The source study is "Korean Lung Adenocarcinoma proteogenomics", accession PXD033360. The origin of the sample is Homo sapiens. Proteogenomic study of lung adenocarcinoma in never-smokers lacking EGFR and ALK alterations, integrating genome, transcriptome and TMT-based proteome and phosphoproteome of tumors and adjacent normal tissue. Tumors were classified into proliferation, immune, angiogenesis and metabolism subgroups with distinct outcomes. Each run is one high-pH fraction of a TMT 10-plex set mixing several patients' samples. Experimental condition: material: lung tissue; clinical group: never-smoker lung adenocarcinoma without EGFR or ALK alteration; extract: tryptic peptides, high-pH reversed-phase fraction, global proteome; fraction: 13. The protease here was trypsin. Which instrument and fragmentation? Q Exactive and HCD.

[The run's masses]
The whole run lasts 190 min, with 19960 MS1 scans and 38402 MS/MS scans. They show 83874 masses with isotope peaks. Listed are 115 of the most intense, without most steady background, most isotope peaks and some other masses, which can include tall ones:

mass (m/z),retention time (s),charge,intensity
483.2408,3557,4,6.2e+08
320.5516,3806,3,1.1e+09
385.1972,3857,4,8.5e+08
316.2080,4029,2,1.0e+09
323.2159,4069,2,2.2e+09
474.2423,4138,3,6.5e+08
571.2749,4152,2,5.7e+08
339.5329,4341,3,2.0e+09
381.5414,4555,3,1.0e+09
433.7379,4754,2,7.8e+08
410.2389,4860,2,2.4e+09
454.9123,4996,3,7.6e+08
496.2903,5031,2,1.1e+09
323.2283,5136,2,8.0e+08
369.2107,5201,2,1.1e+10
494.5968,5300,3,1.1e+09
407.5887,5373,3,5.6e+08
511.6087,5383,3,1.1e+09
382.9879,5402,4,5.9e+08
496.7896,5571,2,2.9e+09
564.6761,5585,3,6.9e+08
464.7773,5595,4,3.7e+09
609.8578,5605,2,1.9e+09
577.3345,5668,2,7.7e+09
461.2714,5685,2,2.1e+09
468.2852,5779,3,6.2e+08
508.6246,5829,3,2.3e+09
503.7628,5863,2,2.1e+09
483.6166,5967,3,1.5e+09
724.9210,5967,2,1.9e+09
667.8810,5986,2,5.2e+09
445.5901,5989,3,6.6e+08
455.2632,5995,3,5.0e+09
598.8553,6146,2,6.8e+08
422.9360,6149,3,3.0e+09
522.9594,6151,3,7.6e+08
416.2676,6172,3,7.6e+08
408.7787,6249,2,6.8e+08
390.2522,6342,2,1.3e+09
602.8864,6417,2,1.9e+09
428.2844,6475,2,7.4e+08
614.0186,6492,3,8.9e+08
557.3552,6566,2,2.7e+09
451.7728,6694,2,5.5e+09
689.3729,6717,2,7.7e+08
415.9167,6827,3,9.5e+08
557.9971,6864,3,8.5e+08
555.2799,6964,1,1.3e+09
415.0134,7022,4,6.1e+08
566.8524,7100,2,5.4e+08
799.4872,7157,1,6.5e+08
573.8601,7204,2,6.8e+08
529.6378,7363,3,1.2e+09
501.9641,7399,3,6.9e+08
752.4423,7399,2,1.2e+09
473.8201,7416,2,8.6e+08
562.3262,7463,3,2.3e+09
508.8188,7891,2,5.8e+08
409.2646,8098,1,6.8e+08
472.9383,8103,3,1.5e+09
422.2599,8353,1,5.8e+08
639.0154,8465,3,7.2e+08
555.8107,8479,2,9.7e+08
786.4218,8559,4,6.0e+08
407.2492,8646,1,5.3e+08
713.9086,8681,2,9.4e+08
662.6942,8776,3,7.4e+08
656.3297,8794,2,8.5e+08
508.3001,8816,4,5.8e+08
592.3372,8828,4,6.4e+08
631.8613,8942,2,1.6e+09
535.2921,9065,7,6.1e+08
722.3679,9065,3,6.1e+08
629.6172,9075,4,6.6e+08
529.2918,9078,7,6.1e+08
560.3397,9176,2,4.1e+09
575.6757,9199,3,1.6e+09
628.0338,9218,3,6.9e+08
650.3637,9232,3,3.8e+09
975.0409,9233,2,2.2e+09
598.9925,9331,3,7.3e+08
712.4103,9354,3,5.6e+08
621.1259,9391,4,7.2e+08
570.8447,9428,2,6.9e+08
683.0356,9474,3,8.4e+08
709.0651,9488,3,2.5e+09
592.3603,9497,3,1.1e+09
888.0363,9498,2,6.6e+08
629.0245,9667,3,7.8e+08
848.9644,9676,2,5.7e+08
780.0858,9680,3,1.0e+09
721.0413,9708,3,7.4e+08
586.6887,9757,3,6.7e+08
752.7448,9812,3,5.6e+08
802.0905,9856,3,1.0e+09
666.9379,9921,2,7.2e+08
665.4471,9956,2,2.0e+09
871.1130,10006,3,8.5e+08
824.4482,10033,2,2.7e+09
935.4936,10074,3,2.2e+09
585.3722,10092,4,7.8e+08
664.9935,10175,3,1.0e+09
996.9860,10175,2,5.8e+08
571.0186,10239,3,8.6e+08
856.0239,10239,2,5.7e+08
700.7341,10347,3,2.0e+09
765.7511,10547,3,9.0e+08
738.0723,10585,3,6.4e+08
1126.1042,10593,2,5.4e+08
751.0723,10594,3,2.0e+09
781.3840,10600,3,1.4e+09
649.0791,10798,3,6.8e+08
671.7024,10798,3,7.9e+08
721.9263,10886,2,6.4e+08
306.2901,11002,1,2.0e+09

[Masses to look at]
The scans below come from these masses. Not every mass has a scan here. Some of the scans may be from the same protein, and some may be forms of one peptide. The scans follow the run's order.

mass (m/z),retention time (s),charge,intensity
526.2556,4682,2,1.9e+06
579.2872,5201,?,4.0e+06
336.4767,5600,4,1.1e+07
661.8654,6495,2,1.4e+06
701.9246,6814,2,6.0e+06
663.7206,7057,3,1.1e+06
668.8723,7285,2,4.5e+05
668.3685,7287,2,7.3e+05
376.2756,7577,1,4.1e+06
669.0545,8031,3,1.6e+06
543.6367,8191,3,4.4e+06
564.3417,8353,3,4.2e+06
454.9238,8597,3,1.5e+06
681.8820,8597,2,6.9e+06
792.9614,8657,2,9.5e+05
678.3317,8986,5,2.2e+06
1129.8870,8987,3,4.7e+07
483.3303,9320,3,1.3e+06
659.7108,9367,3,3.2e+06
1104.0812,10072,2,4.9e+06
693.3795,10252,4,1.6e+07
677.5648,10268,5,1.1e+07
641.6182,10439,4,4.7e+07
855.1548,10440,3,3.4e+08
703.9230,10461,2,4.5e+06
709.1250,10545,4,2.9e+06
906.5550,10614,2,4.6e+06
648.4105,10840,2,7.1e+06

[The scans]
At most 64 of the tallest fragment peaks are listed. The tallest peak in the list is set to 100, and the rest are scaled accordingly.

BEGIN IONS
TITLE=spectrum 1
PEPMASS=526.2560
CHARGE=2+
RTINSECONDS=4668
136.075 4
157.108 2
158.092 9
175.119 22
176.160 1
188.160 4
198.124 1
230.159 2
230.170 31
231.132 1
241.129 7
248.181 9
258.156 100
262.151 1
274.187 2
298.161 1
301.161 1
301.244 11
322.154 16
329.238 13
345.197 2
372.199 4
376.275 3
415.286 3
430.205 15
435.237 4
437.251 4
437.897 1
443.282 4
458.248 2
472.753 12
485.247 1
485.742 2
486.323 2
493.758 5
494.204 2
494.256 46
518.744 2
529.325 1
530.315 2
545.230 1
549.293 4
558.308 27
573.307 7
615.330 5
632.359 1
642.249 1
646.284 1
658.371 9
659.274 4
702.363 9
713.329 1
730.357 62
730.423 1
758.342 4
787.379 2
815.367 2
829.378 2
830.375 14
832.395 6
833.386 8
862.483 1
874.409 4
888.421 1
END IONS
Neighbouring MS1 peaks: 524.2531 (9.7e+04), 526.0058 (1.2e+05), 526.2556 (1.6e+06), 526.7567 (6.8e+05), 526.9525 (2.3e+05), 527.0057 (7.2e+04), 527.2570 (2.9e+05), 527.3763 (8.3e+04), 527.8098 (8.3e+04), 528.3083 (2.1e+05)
Proposed sequence: (tmt)-VNDGDM(ox)R
Estimated confidence: high
Other possibilities: nothing close
From: Galectin-3-binding protein (LGALS3BP, Q08380)
Assignments: y2-64 at 258.16 | b5 at 730.36 | parent-64^2+ at 494.26 | tag ion at 230.17 | b3 at 558.31 | y1 at 175.12 | y2 at 322.15 | y4-64 at 430.21 | b1 at 329.24 | a1 at 301.24 | a5 at 702.36 | y1-17 at 158.09 | b4 at 615.33 | y6-64 at 659.27 | b2 at 443.28 | a2 at 415.29 | y4 at 494.20 | y1-18 at 157.11 | a3 at 530.32 | b5-17 at 713.33 | y5-64 at 545.23

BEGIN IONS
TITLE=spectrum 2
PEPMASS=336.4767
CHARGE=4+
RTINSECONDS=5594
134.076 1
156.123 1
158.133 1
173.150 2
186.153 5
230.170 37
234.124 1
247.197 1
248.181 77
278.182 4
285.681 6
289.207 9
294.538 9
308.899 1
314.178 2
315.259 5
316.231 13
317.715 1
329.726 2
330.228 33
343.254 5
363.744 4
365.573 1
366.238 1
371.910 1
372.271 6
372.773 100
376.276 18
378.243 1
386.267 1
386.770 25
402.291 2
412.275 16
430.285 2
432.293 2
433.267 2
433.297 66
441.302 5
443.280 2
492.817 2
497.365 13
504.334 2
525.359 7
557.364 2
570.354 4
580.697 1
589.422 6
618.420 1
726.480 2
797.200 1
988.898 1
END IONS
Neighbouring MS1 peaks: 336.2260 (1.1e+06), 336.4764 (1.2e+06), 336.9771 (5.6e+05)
Proposed sequence: not identified

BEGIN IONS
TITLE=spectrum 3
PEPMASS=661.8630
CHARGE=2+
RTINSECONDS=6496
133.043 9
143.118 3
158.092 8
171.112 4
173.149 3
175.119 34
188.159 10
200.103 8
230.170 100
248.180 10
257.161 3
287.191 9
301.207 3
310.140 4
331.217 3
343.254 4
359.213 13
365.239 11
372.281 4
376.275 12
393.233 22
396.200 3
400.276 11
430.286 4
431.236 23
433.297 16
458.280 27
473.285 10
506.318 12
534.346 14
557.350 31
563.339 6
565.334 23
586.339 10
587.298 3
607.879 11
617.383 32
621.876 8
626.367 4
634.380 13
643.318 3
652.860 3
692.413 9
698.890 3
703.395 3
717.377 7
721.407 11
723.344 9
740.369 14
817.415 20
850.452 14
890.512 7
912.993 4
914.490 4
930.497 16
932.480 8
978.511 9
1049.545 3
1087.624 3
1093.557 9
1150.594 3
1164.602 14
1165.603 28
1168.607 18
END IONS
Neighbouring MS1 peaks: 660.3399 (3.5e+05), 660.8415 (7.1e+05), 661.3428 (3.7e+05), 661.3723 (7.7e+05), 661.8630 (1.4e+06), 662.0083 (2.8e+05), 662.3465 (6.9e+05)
Proposed sequence: (tmt)-YIGASEQAVR
Estimated confidence: fairly high
Other possibilities: nothing close
From: Peroxisomal ATPase PEX1 (PEX1, O43933)
Assignments: tag ion at 230.17 | y1 at 175.12 | b1 at 393.23 | y8 at 817.42 | y9 at 930.50 | b6 at 850.45 | b4 at 634.38 | b2 at 506.32 | b5 at 721.41 | a1 at 365.24 | y4 at 473.29 | b7 at 978.51 | y1-17 at 158.09 | b3 at 563.34 | b8 at 1049.55 | b5-18 at 703.40 | parent-18^2+ at 652.86 | y2-17 at 257.16

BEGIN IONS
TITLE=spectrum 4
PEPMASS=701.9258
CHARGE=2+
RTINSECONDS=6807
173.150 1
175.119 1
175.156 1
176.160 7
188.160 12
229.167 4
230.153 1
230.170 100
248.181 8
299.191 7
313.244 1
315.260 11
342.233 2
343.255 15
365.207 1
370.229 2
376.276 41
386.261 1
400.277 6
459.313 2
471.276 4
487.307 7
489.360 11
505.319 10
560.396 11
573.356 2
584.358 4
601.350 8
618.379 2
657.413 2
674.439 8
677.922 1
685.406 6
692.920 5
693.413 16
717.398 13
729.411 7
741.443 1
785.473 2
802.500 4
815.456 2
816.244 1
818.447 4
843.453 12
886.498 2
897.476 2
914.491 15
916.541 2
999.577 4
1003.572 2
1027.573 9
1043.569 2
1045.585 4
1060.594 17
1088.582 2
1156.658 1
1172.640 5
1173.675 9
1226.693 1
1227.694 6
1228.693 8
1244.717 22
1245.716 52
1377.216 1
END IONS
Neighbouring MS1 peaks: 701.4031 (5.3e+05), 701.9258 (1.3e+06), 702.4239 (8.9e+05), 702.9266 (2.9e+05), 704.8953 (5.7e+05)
Proposed sequence: (tmt)-LGSNQNALK(tmt)
Estimated confidence: high
Other possibilities: nothing close
From: Calpain-8 (CAPN8, A6NHC0)
Assignments: tag ion at 230.17 | y1 at 376.28 | y8 at 1060.59 | parent-17^2+ at 693.41 | b7 at 914.49 | b1 at 343.26 | b6 at 843.45 | y2 at 489.36 | y3 at 560.40 | a1 at 315.26 | b8 at 1027.57 | y4 at 674.44 | b4 at 601.35 | b5 at 729.41 | b3 at 487.31 | b2 at 400.28 | parent-18^2+ at 692.92 | y5 at 802.50 | a8 at 999.58 | y8-17 at 1043.57 | a6 at 815.46 | a7 at 886.50 | y6 at 916.54 | y7 at 1003.57 | y4-17 at 657.41 | a4 at 573.36 | a3 at 459.31 | y5-17 at 785.47

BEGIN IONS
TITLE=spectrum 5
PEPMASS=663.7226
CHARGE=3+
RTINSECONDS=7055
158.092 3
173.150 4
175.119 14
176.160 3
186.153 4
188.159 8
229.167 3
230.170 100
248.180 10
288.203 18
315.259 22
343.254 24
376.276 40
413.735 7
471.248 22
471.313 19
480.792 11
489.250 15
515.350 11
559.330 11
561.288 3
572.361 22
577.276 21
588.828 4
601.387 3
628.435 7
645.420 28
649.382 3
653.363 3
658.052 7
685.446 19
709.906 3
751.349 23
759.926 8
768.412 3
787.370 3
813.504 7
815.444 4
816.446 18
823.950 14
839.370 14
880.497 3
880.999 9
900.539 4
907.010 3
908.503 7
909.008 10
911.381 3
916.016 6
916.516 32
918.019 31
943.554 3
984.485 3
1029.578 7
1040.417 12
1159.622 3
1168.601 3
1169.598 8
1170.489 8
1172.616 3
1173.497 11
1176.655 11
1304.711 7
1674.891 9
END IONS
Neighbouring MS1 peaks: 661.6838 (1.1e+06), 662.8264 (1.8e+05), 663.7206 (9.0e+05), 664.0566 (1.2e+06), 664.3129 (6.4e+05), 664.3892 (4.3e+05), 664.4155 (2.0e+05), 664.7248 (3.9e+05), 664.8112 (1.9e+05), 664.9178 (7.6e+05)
Proposed sequence: (tmt)-LQTLQSENSNLRK(tmt)
Estimated confidence: high
Other possibilities: nothing close
From: ARF GTPase-activating protein GIT2 (GIT2, Q14161)
Assignments: tag ion at 230.17 | y1 at 376.28 | b1 at 343.25 | b3 at 572.36 | a1 at 315.26 | b2 at 471.31 | b4 at 685.45 | y12^2+ at 823.95 | y8 at 1176.66 | y2-17 at 515.35 | y6^2+ at 480.79 | y11^2+ at 759.93 | parent-17^3+ at 658.05 | b5 at 813.50 | y9 at 1304.71 | y3-17 at 628.44 | b7 at 1029.58 | y12-17^2+ at 815.44 | b6 at 900.54 | y8^2+ at 588.83 | y6-17 at 943.55 | y8-17 at 1159.62

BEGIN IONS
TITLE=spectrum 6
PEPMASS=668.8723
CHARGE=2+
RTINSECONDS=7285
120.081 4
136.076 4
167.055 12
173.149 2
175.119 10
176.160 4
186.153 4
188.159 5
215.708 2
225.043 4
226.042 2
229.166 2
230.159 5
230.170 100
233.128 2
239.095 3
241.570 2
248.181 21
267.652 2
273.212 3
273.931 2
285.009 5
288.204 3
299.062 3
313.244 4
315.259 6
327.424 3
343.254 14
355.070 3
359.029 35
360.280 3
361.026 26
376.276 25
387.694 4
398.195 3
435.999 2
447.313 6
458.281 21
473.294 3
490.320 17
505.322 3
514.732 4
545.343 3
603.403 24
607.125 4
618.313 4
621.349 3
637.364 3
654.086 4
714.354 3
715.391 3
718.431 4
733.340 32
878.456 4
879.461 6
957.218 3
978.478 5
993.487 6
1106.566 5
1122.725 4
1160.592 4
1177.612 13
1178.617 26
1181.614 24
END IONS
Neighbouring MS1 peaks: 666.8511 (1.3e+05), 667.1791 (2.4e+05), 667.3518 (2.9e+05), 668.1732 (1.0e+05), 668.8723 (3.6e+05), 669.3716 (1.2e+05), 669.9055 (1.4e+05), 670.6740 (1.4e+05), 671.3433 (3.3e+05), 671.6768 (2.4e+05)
Proposed sequence: (tmt)-LDC(cam)DINK(tmt) with an M+1 precursor
Estimated confidence: high
Other possibilities: nothing close
From: Peroxisomal ATPase PEX1 (PEX1, O43933)
Assignments: tag ion at 230.17 | b4 at 733.34 | y1 at 376.28 | y3 at 603.40 | b2 at 458.28 | y2 at 490.32 | b1 at 343.25 | y6 at 993.49 | y5 13C at 879.46 | a1 at 315.26 | y5 at 878.46 | y4 at 718.43 | b3 at 618.31 | y2-17 at 473.29

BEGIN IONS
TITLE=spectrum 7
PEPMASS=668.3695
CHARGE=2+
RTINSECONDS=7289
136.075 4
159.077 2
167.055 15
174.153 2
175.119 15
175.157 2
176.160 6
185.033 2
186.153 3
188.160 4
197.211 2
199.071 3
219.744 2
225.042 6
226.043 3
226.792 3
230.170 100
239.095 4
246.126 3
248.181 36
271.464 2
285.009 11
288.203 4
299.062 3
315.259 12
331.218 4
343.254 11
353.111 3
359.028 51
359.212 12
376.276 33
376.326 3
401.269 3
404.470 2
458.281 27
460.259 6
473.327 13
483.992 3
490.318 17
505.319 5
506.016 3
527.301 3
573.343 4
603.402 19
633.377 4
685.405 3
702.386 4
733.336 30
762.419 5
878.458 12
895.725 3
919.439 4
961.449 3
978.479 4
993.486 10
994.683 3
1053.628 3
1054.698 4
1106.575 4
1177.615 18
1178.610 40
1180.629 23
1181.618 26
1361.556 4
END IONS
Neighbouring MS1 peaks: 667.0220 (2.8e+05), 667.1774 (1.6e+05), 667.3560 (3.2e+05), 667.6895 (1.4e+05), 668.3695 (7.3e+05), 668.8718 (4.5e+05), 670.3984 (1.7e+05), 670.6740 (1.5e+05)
Proposed sequence: (tmt)-LDC(cam)DINK(tmt)
Estimated confidence: fairly high
Other possibilities: nothing close
From: Peroxisomal ATPase PEX1 (PEX1, O43933)
Assignments: tag ion at 230.17 | y1 at 376.28 | b4 at 733.34 | b2 at 458.28 | y3 at 603.40 | y2 at 490.32 | y5 at 878.46 | a1 at 315.26 | b1 at 343.25 | y6 at 993.49
Probably co-isolated: (tmt)-ETIEQEK(tmt), 2+, precursor 667.88. Ions: b2 at 460.26 | y2 at 505.32 | b3 at 573.34 | y3 at 633.38 | b4 at 702.39 | y4 at 762.42

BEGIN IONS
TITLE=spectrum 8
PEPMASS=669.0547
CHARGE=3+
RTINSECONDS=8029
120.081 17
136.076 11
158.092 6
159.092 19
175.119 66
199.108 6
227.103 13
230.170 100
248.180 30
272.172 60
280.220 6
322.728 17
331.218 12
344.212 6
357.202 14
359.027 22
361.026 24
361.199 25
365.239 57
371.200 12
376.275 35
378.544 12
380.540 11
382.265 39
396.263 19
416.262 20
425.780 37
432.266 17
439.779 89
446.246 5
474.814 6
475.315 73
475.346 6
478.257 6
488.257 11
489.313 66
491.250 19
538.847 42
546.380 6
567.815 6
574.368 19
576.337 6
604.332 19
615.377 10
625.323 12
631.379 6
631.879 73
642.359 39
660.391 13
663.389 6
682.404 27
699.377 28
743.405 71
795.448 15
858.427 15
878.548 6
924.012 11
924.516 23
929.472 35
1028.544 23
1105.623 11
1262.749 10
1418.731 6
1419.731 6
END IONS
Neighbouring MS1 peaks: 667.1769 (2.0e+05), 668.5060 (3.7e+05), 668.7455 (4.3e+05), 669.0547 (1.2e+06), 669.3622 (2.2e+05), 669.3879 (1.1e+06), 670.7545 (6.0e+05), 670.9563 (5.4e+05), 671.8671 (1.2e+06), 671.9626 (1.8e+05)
Proposed sequence: (tmt)-K(tmt)GFSVVADTPELQR
Estimated confidence: high
Other possibilities: nothing close
From: LIM and SH3 domain protein 1 (LASP1, Q14847)
Assignments: tag ion at 230.17 | b4^2+ at 439.78 | b8^2+ at 631.88 | y6 at 743.41 | y1 at 175.12 | b5^2+ at 489.31 | b6^2+ at 538.85 | y5 at 642.36 | y8 at 929.47 | b9^2+ at 682.40 | y9 at 1028.54 | y3 at 416.26 | b3^2+ at 396.26 | b7^2+ at 574.37 | b2^2+ at 322.73 | imm(F) at 120.08 | b11^2+ at 795.45 | y7 at 858.43 | internal PE at 227.10 | b8 at 1262.75 | y1-17 at 158.09 | y13 13C at 1419.73 | b4 at 878.55 | internal TP at 199.11 | y13 at 1418.73

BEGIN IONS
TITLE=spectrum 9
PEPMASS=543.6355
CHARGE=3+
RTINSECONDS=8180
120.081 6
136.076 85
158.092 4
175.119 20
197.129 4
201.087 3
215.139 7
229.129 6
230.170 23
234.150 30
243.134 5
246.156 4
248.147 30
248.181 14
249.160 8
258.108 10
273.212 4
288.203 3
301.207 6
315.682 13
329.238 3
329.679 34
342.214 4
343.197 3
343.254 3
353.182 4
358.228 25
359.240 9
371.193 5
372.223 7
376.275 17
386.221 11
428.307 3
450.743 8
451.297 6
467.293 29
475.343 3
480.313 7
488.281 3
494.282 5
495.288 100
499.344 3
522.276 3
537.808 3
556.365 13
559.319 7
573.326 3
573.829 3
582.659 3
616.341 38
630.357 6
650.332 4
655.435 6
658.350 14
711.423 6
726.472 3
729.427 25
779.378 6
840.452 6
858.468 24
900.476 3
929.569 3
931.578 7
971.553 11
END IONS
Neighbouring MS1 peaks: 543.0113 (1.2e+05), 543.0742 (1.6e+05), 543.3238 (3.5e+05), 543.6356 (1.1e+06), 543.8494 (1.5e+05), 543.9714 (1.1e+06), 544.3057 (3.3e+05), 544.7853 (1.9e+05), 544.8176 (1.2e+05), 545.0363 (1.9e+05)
Proposed sequence: (tmt)-AGHYLELGAEIAR
Estimated confidence: high
Other possibilities: nothing close
From: Mannosyl-oligosaccharide 1,2-alpha-mannosidase IB (MAN1A2, O60476)
Assignments: b3 at 495.29 | imm(Y) at 136.08 | y6 at 616.34 | b4^2+ at 329.68 | b3^2+ at 248.15 | a3 at 467.29 | b2 at 358.23 | y7 at 729.43 | y8 at 858.47 | tag ion at 230.17 | y1 at 175.12 | b4 at 658.35 | b5^2+ at 386.22 | y9 at 971.55 | internal GAE at 258.11 | y3 at 359.24 | b6^2+ at 450.74 | y5 at 559.32 | internal LE-28 at 215.14 | a4 at 630.36 | y2-17 at 229.13 | b1 at 301.21 | y8-18 at 840.45 | internal LE at 243.13 | internal ELGA at 371.19 | y3-17 at 342.21 | y1-17 at 158.09 | a1 at 273.21 | y2 at 246.16 | internal AE at 201.09 | y4 at 488.28 | b6 at 900.48

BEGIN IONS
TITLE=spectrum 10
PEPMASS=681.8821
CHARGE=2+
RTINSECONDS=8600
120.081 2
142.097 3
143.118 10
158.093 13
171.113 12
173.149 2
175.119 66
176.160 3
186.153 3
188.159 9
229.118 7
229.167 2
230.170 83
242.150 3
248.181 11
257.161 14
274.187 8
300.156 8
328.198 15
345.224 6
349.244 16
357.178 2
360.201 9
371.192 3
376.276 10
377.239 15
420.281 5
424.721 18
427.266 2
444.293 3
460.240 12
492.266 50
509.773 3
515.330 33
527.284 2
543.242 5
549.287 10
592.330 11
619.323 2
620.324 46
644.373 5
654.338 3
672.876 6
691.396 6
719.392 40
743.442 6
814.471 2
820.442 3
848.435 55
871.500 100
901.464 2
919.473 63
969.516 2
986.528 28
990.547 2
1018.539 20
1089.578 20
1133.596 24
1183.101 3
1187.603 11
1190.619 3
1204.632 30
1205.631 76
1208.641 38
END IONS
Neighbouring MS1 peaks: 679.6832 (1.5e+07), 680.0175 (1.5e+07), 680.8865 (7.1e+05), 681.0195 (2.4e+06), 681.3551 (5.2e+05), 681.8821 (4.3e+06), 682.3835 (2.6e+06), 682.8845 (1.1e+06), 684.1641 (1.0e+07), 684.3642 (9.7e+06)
Proposed sequence: (tmt)-FDGAVEAVAVR
Estimated confidence: high
Other possibilities: nothing close
From: Mannosyl-oligosaccharide 1,2-alpha-mannosidase IB (MAN1A2, O60476)
Assignments: y9 at 871.50 | tag ion at 230.17 | y1 at 175.12 | b7 at 919.47 | b6 at 848.44 | b2 at 492.27 | b4 at 620.32 | b5 at 719.39 | y5 at 515.33 | y10 at 986.53 | b8 at 1018.54 | b9 at 1089.58 | a1 at 349.24 | b1 at 377.24 | y3-17 at 328.20 | y2-17 at 257.16 | y1-17 at 158.09 | internal AV at 171.11 | a4 at 592.33 | internal AV-28 at 143.12 | b3 at 549.29 | y2 at 274.19 | internal AVE at 300.16 | internal VE at 229.12 | y3 at 345.22 | a5 at 691.40 | parent-18^2+ at 672.88 | y7 at 743.44 | y6 at 644.37 | internal AVA at 242.15 | a6 at 820.44 | y4 at 444.29 | internal AVEA at 371.19 | b7-18 at 901.46 | internal GAVE at 357.18 | imm(F) at 120.08 | y8 at 814.47 | a8 at 990.55 | y4-17 at 427.27

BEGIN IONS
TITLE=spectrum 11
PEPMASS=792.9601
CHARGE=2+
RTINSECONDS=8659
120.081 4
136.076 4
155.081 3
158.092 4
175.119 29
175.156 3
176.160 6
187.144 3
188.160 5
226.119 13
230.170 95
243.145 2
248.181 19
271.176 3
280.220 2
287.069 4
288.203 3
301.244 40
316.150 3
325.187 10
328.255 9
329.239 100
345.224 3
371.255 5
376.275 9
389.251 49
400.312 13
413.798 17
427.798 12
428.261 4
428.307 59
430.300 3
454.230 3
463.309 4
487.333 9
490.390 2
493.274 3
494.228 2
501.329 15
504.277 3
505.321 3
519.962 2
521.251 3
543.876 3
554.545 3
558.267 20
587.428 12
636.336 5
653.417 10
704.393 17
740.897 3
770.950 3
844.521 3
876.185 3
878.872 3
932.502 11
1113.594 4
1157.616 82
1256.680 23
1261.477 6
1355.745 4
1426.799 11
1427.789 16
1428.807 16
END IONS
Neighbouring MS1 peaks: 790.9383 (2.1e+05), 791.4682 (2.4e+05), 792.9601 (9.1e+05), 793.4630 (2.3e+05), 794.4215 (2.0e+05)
Proposed sequence: (tmt)-VVPQVETVDTLR
Estimated confidence: high
Other possibilities: nothing close
From: Mitogen-activated protein kinase kinase kinase 4 (MAP3K4, Q9Y6R4)
Assignments: b1 at 329.24 | tag ion at 230.17 | y10 at 1157.62 | b2 at 428.31 | y3 at 389.25 | a1 at 301.24 | y1 at 175.12 | y11 at 1256.68 | y6 at 704.39 | internal PQ at 226.12 | a2 at 400.31 | y8 at 932.50 | b4 at 653.42 | internal VPQ at 325.19 | y1-17 at 158.09 | y4 at 504.28 | y2 at 288.20 | internal TVD at 316.15 | internal PQVE at 454.23 | y2-17 at 271.18

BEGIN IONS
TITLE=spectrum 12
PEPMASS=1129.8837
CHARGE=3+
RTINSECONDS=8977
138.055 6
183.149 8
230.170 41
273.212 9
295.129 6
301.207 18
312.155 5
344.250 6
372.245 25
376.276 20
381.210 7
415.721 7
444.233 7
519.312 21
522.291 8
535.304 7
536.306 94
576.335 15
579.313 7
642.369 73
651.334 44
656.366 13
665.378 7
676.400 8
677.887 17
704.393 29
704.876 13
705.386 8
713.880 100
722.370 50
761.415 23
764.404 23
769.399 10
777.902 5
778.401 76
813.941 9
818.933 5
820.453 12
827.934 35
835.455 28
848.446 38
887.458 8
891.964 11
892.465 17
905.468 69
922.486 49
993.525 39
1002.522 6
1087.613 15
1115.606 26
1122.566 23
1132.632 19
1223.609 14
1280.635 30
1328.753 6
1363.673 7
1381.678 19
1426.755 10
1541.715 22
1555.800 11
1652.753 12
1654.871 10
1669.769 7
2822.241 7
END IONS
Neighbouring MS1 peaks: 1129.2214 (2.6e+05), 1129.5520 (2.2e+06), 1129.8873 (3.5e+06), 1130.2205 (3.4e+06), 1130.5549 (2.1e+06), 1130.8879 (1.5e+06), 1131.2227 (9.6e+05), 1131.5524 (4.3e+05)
Proposed sequence: (tmt)-AAFGQGSGPIM(ox)LDEVQC(cam)TGTEASLADC(cam)K(tmt)
Estimated confidence: high
Other possibilities: nothing close
From: Galectin-3-binding protein (LGALS3BP, Q08380)
Assignments: y2 at 536.31 | b8 at 905.47 | y4 at 722.37 | y6 at 922.49 | y3 at 651.33 | tag ion at 230.17 | y7 at 993.53 | b7 at 848.45 | y10 at 1280.64 | b5 at 704.39 | y5 at 835.46 | b10 at 1115.61 | b2 at 372.25 | y8 at 1122.57 | b6 at 761.42 | y12 at 1541.72 | b3 at 519.31 | y1 at 376.28 | y11 at 1381.68 | b1 at 301.21 | b4 at 576.34 | a10 at 1087.61 | y9 at 1223.61 | y13-17 at 1652.75 | a7 at 820.45 | b14-64 at 1555.80 | b13-64 at 1426.76 | b15-64 at 1654.87 | a1 at 273.21 | a5 at 676.40 | b8-18 at 887.46 | y13 at 1669.77 | y11-18 at 1363.67 | a2 at 344.25 | b9 at 1002.52

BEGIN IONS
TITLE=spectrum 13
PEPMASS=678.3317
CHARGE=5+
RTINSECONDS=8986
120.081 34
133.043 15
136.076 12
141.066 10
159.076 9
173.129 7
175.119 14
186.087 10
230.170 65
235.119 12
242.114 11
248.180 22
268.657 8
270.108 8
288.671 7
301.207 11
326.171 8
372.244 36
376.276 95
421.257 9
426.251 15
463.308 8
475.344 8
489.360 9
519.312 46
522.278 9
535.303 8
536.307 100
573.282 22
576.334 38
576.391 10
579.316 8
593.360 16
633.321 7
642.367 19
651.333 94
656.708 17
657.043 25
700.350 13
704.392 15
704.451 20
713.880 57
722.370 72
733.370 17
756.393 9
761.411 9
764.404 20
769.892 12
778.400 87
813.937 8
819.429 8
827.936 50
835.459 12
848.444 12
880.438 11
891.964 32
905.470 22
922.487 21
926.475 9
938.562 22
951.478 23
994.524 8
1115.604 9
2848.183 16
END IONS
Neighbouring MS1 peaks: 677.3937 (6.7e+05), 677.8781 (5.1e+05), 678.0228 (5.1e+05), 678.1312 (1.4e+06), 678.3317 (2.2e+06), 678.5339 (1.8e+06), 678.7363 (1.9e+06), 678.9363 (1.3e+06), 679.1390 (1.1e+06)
Same neutral mass as scan 12, at another charge and at about the same time. Shared peaks include scan 12's b8, b10, y1, y2, y3, y4, y5 and y6.
Proposed sequence: (tmt)-AAFGQGSGPIM(ox)LDEVQC(cam)TGTEASLADC(cam)K(tmt)
Estimated confidence: high
Other possibilities: nothing close
From: Galectin-3-binding protein (LGALS3BP, Q08380)
Assignments: y2 at 536.31 | y1 at 376.28 | y3 at 651.33 | y4 at 722.37 | tag ion at 230.17 | b3 at 519.31 | b4 at 576.33 | b2 at 372.24 | imm(F) at 120.08 | b8 at 905.47 | y6 at 922.49 | b5 at 704.39 | imm(C(cam)) at 133.04 | b7 at 848.44 | y5 at 835.46 | internal SGP at 242.11 | b1 at 301.21 | internal TG-18 at 141.07 | internal GQ at 186.09 | b10 at 1115.60 | b6 at 761.41 | internal TG at 159.08 | y2^2+ at 268.66 | y3^2+ at 326.17 | y3-18 at 633.32

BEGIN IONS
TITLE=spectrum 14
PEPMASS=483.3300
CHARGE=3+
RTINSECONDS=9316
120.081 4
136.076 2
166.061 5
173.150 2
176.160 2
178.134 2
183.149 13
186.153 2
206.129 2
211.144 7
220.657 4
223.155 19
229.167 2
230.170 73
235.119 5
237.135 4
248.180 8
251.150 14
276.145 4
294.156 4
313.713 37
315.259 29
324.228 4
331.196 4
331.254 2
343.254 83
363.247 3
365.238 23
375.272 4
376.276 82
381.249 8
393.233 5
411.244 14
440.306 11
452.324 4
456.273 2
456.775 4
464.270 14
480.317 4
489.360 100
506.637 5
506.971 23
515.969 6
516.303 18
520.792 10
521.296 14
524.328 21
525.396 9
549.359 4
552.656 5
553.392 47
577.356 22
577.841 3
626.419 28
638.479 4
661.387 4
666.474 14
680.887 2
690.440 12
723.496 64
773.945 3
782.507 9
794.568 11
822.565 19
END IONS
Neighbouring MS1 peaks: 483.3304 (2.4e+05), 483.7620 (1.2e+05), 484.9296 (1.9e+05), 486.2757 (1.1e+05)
Proposed sequence: (tmt)-IPILGVHLK(tmt)
Estimated confidence: high
Other possibilities: nothing close
From: RAS guanyl-releasing protein 1 (RASGRP1, O95267) (or a close relative)
Assignments: y2 at 489.36 | b1 at 343.25 | y1 at 376.28 | tag ion at 230.17 | b5 at 723.50 | b3 at 553.39 | y3^2+ at 313.71 | a1 at 315.26 | y3 at 626.42 | b6 at 822.57 | internal HL-28 at 223.16 | b4 at 666.47 | internal HL at 251.15 | internal PI-28 at 183.15 | b2 at 440.31 | a6 at 794.57 | a3 at 525.40 | y5 at 782.51 | internal PILG at 381.25 | internal PI at 211.14 | a4 at 638.48 | internal GVH at 294.16 | internal VH at 237.14 | internal PIL at 324.23 | b7^2+ at 480.32 | y4^2+ at 363.25

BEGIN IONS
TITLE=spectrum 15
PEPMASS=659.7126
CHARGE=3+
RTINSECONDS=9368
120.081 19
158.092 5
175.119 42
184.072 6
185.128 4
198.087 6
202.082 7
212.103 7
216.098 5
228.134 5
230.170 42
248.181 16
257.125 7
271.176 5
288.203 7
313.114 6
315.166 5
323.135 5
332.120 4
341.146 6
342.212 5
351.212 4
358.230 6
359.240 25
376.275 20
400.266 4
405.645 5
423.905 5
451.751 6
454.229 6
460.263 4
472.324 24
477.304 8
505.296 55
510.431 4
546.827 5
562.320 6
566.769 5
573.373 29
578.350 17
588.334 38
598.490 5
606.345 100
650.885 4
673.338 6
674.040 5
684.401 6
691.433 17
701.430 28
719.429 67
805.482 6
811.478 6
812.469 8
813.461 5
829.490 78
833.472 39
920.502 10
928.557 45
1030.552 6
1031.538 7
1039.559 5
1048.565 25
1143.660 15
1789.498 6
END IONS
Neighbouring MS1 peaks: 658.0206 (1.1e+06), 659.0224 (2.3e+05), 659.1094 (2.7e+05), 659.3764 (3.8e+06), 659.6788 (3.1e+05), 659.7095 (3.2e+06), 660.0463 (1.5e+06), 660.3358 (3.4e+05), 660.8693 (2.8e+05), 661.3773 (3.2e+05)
Proposed sequence: (tmt)-AGFTLNSQVQQTIALR with an M+1 precursor
Estimated confidence: high
Other possibilities: nothing close
From: Calpain-8 (CAPN8, A6NHC0)
Assignments: b4 at 606.35 | y7 at 829.49 | b5 at 719.43 | b3 at 505.30 | y8 at 928.56 | tag ion at 230.17 | y1 at 175.12 | b6 at 833.47 | b4-18 at 588.33 | y5 at 573.37 | y6 at 701.43 | y3 at 359.24 | b8 at 1048.57 | y4 at 472.32 | imm(F) at 120.08 | a4 at 578.35 | a5 at 691.43 | b7 at 920.50 | y7-17 at 812.47 | a3 at 477.30 | b8-17 at 1031.54 | internal NS at 202.08 | internal QQ at 257.13 | y2 at 288.20 | b2 at 358.23 | internal NS-18 at 184.07 | internal SQ-18 at 198.09 | a6 at 805.48 | y7-18 at 811.48 | b8-18 at 1030.55 | y6-17 at 684.40 | y1-17 at 158.09 | internal SQ at 216.10 | y3-17 at 342.21 | internal LNS at 315.17 | y2-17 at 271.18 | internal LN at 228.13 | internal IA at 185.13

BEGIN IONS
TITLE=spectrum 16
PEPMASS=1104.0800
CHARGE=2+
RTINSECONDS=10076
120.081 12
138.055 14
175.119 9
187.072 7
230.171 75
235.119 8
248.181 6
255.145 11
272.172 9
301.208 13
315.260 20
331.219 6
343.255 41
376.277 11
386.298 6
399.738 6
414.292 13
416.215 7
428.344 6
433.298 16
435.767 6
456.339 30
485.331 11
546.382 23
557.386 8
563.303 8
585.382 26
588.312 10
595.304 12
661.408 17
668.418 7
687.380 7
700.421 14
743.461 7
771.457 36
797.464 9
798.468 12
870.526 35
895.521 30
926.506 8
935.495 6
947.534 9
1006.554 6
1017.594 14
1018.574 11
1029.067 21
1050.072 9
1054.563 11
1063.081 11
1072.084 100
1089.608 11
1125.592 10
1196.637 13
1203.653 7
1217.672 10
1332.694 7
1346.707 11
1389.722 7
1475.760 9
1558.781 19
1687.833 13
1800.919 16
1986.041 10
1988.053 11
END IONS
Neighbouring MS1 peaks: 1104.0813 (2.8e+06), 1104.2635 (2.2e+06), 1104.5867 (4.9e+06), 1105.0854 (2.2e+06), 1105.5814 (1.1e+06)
Proposed sequence: (tmt)-LLEM(ox)EEQAAFLVGSATPR
Estimated confidence: high
Other possibilities: nothing close
From: Amine oxidase [copper-containing] 3 (AOC3, Q16853)
Assignments: parent-64^2+ at 1072.08 | tag ion at 230.17 | b1 at 343.26 | b2 at 456.34 | b3 at 585.38 | a1 at 315.26 | y15-64 at 1558.78 | y17-64 at 1800.92 | y16-64 at 1687.83 | b9-64 at 1196.64 | imm(F) at 120.08 | y10 at 1018.57 | b7-64 at 1054.56 | y11 at 1089.61 | y2-17 at 255.15 | y13 at 1346.71 | y6 at 588.31 | y12 at 1217.67 | y9 at 947.53 | y2 at 272.17 | b5-64 at 797.46 | y1 at 175.12 | y14 at 1475.76 | b6-64 at 926.51 | a3 at 557.39 | b4-64 at 668.42 | y7 at 687.38 | a2 at 428.34

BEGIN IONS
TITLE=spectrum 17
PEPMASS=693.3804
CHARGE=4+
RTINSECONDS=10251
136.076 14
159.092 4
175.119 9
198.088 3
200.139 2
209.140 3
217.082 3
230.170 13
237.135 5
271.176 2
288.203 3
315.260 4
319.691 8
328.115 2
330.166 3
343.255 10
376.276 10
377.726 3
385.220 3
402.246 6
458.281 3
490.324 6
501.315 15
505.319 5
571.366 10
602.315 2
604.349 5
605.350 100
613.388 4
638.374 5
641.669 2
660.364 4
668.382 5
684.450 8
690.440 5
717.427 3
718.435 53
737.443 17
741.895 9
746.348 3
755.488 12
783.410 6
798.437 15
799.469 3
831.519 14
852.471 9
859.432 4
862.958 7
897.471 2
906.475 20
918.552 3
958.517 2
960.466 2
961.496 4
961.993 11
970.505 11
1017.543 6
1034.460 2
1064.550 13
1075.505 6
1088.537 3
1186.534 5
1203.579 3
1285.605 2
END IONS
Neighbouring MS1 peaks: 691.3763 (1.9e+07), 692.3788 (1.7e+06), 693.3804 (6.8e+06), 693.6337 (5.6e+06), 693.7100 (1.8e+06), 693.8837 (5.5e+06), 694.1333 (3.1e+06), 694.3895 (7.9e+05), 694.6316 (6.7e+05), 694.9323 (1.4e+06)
Proposed sequence: (tmt)-LFDLIQSELYVRPDDVHVNIR
Estimated confidence: high
Other possibilities: nothing close
From: E3 SUMO-protein ligase RanBP2 (RANBP2, P49792) (or a close relative)
Assignments: b3 at 605.35 | b4 at 718.44 | y15^2+ at 906.48 | y6 at 737.44 | y13^2+ at 798.44 | y4 at 501.32 | imm(Y) at 136.08 | b5 at 831.52 | tag ion at 230.17 | y9 at 1064.55 | y16-17^2+ at 961.99 | y16^2+ at 970.51 | b1 at 343.26 | y1 at 175.12 | y7 at 852.47 | y12^2+ at 741.90 | y5^2+ at 319.69 | y14^2+ at 862.96 | b2 at 490.32 | y3 at 402.25 | b15^2+ at 1017.54 | internal VH at 237.14 | y5 at 638.37 | a4 at 690.44 | a1 at 315.26 | y16-18^2+ at 961.50 | y11^2+ at 660.36 | internal SEL at 330.17 | internal SE at 217.08 | y3-17 at 385.22 | internal VH-28 at 209.14 | y2 at 288.20 | internal PDD at 328.12 | y15-18^2+ at 897.47 | y10-17^2+ at 602.32 | y2-17 at 271.18

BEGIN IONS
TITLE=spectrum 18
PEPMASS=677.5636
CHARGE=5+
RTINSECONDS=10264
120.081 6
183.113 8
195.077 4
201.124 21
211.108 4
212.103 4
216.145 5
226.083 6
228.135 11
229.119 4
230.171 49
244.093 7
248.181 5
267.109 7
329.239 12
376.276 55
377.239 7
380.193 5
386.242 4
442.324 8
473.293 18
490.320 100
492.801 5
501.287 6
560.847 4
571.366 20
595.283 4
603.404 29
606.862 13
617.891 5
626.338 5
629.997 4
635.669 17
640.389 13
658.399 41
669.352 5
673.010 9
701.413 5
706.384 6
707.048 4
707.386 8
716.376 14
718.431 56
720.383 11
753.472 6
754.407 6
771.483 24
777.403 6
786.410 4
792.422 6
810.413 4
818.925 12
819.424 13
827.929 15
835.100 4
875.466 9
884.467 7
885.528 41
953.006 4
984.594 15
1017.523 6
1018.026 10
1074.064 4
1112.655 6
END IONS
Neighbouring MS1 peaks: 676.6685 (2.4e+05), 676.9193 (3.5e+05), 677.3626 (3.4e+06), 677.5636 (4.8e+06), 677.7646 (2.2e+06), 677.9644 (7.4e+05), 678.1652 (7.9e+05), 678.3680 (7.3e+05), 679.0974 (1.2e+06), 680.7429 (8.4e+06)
Proposed sequence: (tmt)-VLESINVQM(ox)DENTLHEILNEVDLNK(tmt)
Estimated confidence: high
Other possibilities: nothing close
From: Glycerol-3-phosphate dehydrogenase, mitochondrial (GPD2, P43304)
Assignments: y2 at 490.32 | y4 at 718.43 | y1 at 376.28 | tag ion at 230.17 | b4 at 658.40 | b6 at 885.53 | y3 at 603.40 | b5 at 771.48 | internal SI at 201.12 | b3 at 571.37 | y2-17 at 473.29 | b7 at 984.59 | b4-18 at 640.39 | b1 at 329.24 | internal IN at 228.14 | internal SI-18 at 183.11 | b2 at 442.32 | internal EN at 244.09 | internal HE at 267.11 | b5-18 at 753.47 | b8 at 1112.66 | internal EN-18 at 226.08 | internal LHE at 380.19 | internal EV at 229.12 | internal EV-18 at 211.11

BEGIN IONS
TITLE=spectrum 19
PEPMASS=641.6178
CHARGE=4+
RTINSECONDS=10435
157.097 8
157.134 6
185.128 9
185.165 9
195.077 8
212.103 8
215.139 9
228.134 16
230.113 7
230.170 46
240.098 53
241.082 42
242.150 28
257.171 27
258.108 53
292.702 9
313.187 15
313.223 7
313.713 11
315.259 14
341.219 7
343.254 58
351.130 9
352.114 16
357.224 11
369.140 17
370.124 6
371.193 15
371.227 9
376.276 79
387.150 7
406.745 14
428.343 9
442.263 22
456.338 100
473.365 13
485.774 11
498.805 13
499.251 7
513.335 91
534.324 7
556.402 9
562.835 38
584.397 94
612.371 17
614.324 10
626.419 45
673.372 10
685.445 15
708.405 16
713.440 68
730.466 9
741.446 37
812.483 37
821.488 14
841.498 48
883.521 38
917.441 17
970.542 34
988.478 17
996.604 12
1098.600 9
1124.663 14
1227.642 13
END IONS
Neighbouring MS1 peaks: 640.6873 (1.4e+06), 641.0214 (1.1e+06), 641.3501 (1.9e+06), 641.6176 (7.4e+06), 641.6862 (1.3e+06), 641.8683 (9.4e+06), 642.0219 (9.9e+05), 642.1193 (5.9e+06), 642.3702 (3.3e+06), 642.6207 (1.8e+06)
Proposed sequence: (tmt)-LIQEQEQELVGALAADLHK(tmt)
Estimated confidence: high
Other possibilities: nothing close
From: Aldehyde dehydrogenase, dimeric NADP-preferring (ALDH3A1, P30838)
Assignments: b2 at 456.34 | b3 at 584.40 | y2 at 513.34 | y1 at 376.28 | b4 at 713.44 | b1 at 343.25 | internal QE-18 at 240.10 | internal QE at 258.11 | b5 at 841.50 | tag ion at 230.17 | y3 at 626.42 | y9^2+ at 562.84 | y6 at 883.52 | y4 at 741.45 | y5 at 812.48 | b6 at 970.54 | internal IQ at 242.15 | y2^2+ at 257.17 | y6^2+ at 442.26 | internal EQE-18 at 369.14 | y10^2+ at 612.37 | internal VGA at 228.13 | internal IQE at 371.19 | internal GALA at 313.19 | a4 at 685.45 | a1 at 315.26 | y5^2+ at 406.75 | y9 at 1124.66 | y7^2+ at 498.81 | b8 at 1227.64 | y7 at 996.60 | y3^2+ at 313.71 | internal AL at 185.13 | b7 at 1098.60 | a2 at 428.34 | y4^2+ at 371.23 | a3 at 556.40 | internal VG at 157.10 | y8^2+ at 534.32 | internal QE-28 at 230.11 | internal LVGA at 341.22 | internal EQE at 387.15 | internal IQEQ at 499.25 | internal AL-28 at 157.13

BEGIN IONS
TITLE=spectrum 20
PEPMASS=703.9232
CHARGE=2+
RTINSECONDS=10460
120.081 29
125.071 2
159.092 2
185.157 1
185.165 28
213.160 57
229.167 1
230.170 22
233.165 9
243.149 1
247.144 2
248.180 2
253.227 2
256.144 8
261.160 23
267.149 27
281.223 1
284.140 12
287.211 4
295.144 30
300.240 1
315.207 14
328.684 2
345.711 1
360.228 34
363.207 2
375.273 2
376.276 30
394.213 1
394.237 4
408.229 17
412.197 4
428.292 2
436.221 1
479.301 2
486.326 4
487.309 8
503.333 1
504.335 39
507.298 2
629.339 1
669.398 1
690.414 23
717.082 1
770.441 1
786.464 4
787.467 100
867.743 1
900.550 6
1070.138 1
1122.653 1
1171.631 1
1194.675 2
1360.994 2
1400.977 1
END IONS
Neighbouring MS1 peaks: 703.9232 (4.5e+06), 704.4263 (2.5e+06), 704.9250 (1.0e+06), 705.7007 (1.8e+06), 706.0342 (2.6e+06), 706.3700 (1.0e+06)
Proposed sequence: VIFFLPWQK(tmt)
Estimated confidence: high
Other possibilities: nothing close
From: Glycerol-3-phosphate dehydrogenase, mitochondrial (GPD2, P43304)
Assignments: y4 at 787.47 | b2 at 213.16 | y2 at 504.34 | b3 at 360.23 | y1 at 376.28 | internal FF at 295.14 | imm(F) at 120.08 | a2 at 185.17 | internal FF-28 at 267.15 | y3 at 690.41 | internal IF at 261.16 | tag ion at 230.17 | internal IFF at 408.23 | internal PW at 284.14 | internal IF-28 at 233.17 | y2-17 at 487.31 | internal PW-28 at 256.14 | y5 at 900.55 | y4^2+ at 394.24 | internal PWQ at 412.20 | y2-18 at 486.33 | a4 at 479.30 | imm(W) at 159.09 | b4 at 507.30 | y4-17 at 770.44

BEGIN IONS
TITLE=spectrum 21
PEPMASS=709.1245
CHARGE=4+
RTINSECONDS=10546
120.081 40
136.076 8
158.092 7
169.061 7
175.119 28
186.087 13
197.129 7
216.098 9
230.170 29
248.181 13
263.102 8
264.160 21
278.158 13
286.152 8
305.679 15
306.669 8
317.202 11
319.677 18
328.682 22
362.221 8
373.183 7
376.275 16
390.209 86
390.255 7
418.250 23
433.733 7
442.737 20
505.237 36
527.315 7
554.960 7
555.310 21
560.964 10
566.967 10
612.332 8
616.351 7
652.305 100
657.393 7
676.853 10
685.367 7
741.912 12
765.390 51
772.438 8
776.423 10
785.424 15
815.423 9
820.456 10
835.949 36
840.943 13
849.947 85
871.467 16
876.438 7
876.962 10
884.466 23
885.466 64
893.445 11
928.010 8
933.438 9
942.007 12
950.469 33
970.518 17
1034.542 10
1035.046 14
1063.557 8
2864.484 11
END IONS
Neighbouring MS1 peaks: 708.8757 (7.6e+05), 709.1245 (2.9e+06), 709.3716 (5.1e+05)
Proposed sequence: (tmt)-STHTLDLSRELSEALGQIFDSQR with an M+1 precursor
Estimated confidence: high
Other possibilities: nothing close
From: Galectin-3-binding protein (LGALS3BP, Q08380)
Assignments: y5 at 652.31 | y3 at 390.21 | b13^2+ at 849.95 | b14^2+ at 885.47 | y6 at 765.39 | imm(F) at 120.08 | y4 at 505.24 | y8 at 950.47 | tag ion at 230.17 | y1 at 175.12 | b2 at 418.25 | b6 at 884.47 | b4^2+ at 328.68 | b3 at 555.31 | b6^2+ at 442.74 | b4-18^2+ at 319.68 | b16^2+ at 970.52 | b12^2+ at 785.42 | b17^2+ 13C at 1035.05 | internal GQ at 186.09 | b13-18^2+ at 840.94 | b3^2+ at 278.16 | b15^2+ at 942.01 | b11^2+ at 741.91 | b1 at 317.20 | y7 at 893.45 | b12-18^2+ at 776.42 | b13^3+ at 566.97 | b17^2+ at 1034.54 | b10-17^2+ at 676.85 | internal SQ at 216.10 | y8-17 at 933.44 | internal FD at 263.10 | b9-17^2+ at 612.33 | y2-17 at 286.15 | y9 at 1063.56 | a3 at 527.32 | y1-17 at 158.09 | b6-18^2+ at 433.73 | a2 at 390.26 | y3-17 at 373.18 | b10^2+ at 685.37

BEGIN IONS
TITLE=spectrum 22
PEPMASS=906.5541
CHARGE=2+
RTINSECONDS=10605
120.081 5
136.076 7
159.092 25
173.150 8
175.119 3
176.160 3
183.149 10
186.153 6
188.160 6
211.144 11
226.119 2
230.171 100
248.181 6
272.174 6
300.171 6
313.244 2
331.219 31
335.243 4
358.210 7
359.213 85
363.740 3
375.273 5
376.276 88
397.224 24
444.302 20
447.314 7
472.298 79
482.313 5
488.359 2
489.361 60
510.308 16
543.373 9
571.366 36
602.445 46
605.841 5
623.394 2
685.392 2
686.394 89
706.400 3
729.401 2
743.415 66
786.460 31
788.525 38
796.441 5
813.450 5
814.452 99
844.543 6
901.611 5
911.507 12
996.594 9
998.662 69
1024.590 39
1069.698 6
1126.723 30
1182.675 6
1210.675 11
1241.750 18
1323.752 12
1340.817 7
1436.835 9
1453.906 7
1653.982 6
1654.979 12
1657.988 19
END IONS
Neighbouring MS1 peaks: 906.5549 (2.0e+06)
Proposed sequence: (tmt)-ELVDGAPLWLLK(tmt)
Estimated confidence: high
Other possibilities: nothing close
From: F-box only protein 2 (FBXO2, Q9UK22)
Assignments: tag ion at 230.17 | b6 at 814.45 | b4 at 686.39 | y1 at 376.28 | b1 at 359.21 | b2 at 472.30 | y6 at 998.66 | b5 at 743.42 | y2 at 489.36 | y3 at 602.45 | b8 at 1024.59 | y4 at 788.53 | b3 at 571.37 | a1 at 331.22 | a6 at 786.46 | y8 at 1126.72 | imm(W) at 159.09 | internal PLW at 397.22 | a2 at 444.30 | y9 at 1241.75 | internal PLWL at 510.31 | b7 at 911.51 | b10 at 1323.75 | b9 at 1210.68 | internal PL at 211.14 | internal PL-28 at 183.15 | a8 at 996.59 | a3 at 543.37 | b11 at 1436.84 | y11 at 1453.91 | y10 at 1340.82 | internal LW at 300.17 | a9 at 1182.68 | y7 at 1069.70 | internal LW-28 at 272.17 | b6-18 at 796.44 | y5 at 901.61 | internal PLWLL at 623.39 | internal GAP at 226.12

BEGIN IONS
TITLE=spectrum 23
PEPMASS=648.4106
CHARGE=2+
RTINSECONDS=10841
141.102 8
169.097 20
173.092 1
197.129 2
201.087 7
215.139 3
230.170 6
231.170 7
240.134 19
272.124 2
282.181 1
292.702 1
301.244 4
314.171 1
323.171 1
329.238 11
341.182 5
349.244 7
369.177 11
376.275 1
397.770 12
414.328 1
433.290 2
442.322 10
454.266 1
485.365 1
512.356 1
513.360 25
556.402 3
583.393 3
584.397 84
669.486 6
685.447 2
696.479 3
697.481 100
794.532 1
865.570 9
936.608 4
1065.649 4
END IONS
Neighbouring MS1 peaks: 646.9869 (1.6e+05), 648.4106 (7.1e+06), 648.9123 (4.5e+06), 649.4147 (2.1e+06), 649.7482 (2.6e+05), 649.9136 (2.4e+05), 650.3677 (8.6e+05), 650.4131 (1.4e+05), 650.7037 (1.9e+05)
Proposed sequence: (tmt)-VLAALPAAELV
Estimated confidence: high
Other possibilities: nothing close
From: F-box only protein 2 (FBXO2, Q9UK22)
Assignments: b5 at 697.48 | b4 at 584.40 | b3 at 513.36 | internal PA at 169.10 | internal PAA at 240.13 | internal PAAE at 369.18 | b1 at 329.24 | b2 at 442.32 | b7 at 865.57 | internal PA-28 at 141.10 | y2 at 231.17 | internal AE at 201.09 | a5 at 669.49 | tag ion at 230.17 | b8 at 936.61 | b9 at 1065.65 | a1 at 301.24 | a4 at 556.40 | internal AAE at 272.12 | internal AE-28 at 173.09 | internal AEL at 314.17 | b6 at 794.53 | internal ALP at 282.18 | a3 at 485.37 | a2 at 414.33

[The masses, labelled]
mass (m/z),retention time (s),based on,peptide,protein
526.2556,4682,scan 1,(tmt)-VNDGDM(ox)R,LGALS3BP
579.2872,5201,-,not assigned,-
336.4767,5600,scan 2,not assigned,-
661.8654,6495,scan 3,(tmt)-YIGASEQAVR,PEX1
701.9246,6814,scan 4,(tmt)-LGSNQNALK(tmt),CAPN8
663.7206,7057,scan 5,(tmt)-LQTLQSENSNLRK(tmt),GIT2
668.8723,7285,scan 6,(tmt)-LDC(cam)DINK(tmt) with an M+1 precursor,PEX1
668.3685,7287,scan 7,(tmt)-LDC(cam)DINK(tmt),PEX1
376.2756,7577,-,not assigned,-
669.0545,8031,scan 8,(tmt)-K(tmt)GFSVVADTPELQR,LASP1
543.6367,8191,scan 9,(tmt)-AGHYLELGAEIAR,MAN1A2
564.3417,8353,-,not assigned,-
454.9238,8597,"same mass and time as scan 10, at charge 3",(tmt)-FDGAVEAVAVR,MAN1A2
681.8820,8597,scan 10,(tmt)-FDGAVEAVAVR,MAN1A2
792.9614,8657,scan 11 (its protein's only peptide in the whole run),(tmt)-VVPQVETVDTLR,MAP3K4 (rests on one peptide)
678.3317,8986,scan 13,(tmt)-AAFGQGSGPIM(ox)LDEVQC(cam)TGTEASLADC(cam)K(tmt),LGALS3BP
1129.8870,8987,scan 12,(tmt)-AAFGQGSGPIM(ox)LDEVQC(cam)TGTEASLADC(cam)K(tmt),LGALS3BP
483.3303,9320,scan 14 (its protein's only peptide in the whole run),(tmt)-IPILGVHLK(tmt),RASGRP1 (or a close relative) (rests on one peptide)
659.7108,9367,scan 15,(tmt)-AGFTLNSQVQQTIALR with an M+1 precursor,CAPN8
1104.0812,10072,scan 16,(tmt)-LLEM(ox)EEQAAFLVGSATPR,AOC3
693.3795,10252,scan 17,(tmt)-LFDLIQSELYVRPDDVHVNIR,RANBP2 (or a close relative)
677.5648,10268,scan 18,(tmt)-VLESINVQM(ox)DENTLHEILNEVDLNK(tmt),GPD2
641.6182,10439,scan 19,(tmt)-LIQEQEQELVGALAADLHK(tmt),ALDH3A1
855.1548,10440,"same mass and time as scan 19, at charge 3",(tmt)-LIQEQEQELVGALAADLHK(tmt),ALDH3A1
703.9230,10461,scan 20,VIFFLPWQK(tmt),GPD2
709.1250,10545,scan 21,(tmt)-STHTLDLSRELSEALGQIFDSQR with an M+1 precursor,LGALS3BP
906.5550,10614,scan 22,(tmt)-ELVDGAPLWLLK(tmt),FBXO2
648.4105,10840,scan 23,(tmt)-VLAALPAAELV,FBXO2

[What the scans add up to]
- Scans 1, 12, 13 and 21: 3 peptides of Galectin-3-binding protein (LGALS3BP, Q08380). These scans cover residues 19-25, 77-104 and 129-151 of its 585 residues.
- Scans 3, 6 and 7: 2 peptides of Peroxisomal ATPase PEX1 (PEX1, O43933). These scans cover residues 757-763 and 914-923 of its 1283 residues.
- Scans 4 and 15: 2 peptides of Calpain-8 (CAPN8, A6NHC0). These scans cover residues 18-26 and 637-652 of its 703 residues.
- Scans 9 and 10: 2 peptides of Mannosyl-oligosaccharide 1,2-alpha-mannosidase IB (MAN1A2, O60476). These scans cover residues 480-492 and 512-522 of its 641 residues.
- Scans 18 and 20: 2 peptides of Glycerol-3-phosphate dehydrogenase, mitochondrial (GPD2, P43304). These scans cover residues 340-348 and 651-675 of its 727 residues.
- Scans 22 and 23: 2 peptides of F-box only protein 2 (FBXO2, Q9UK22). These scans cover residues 58-68 and 80-91 of its 296 residues.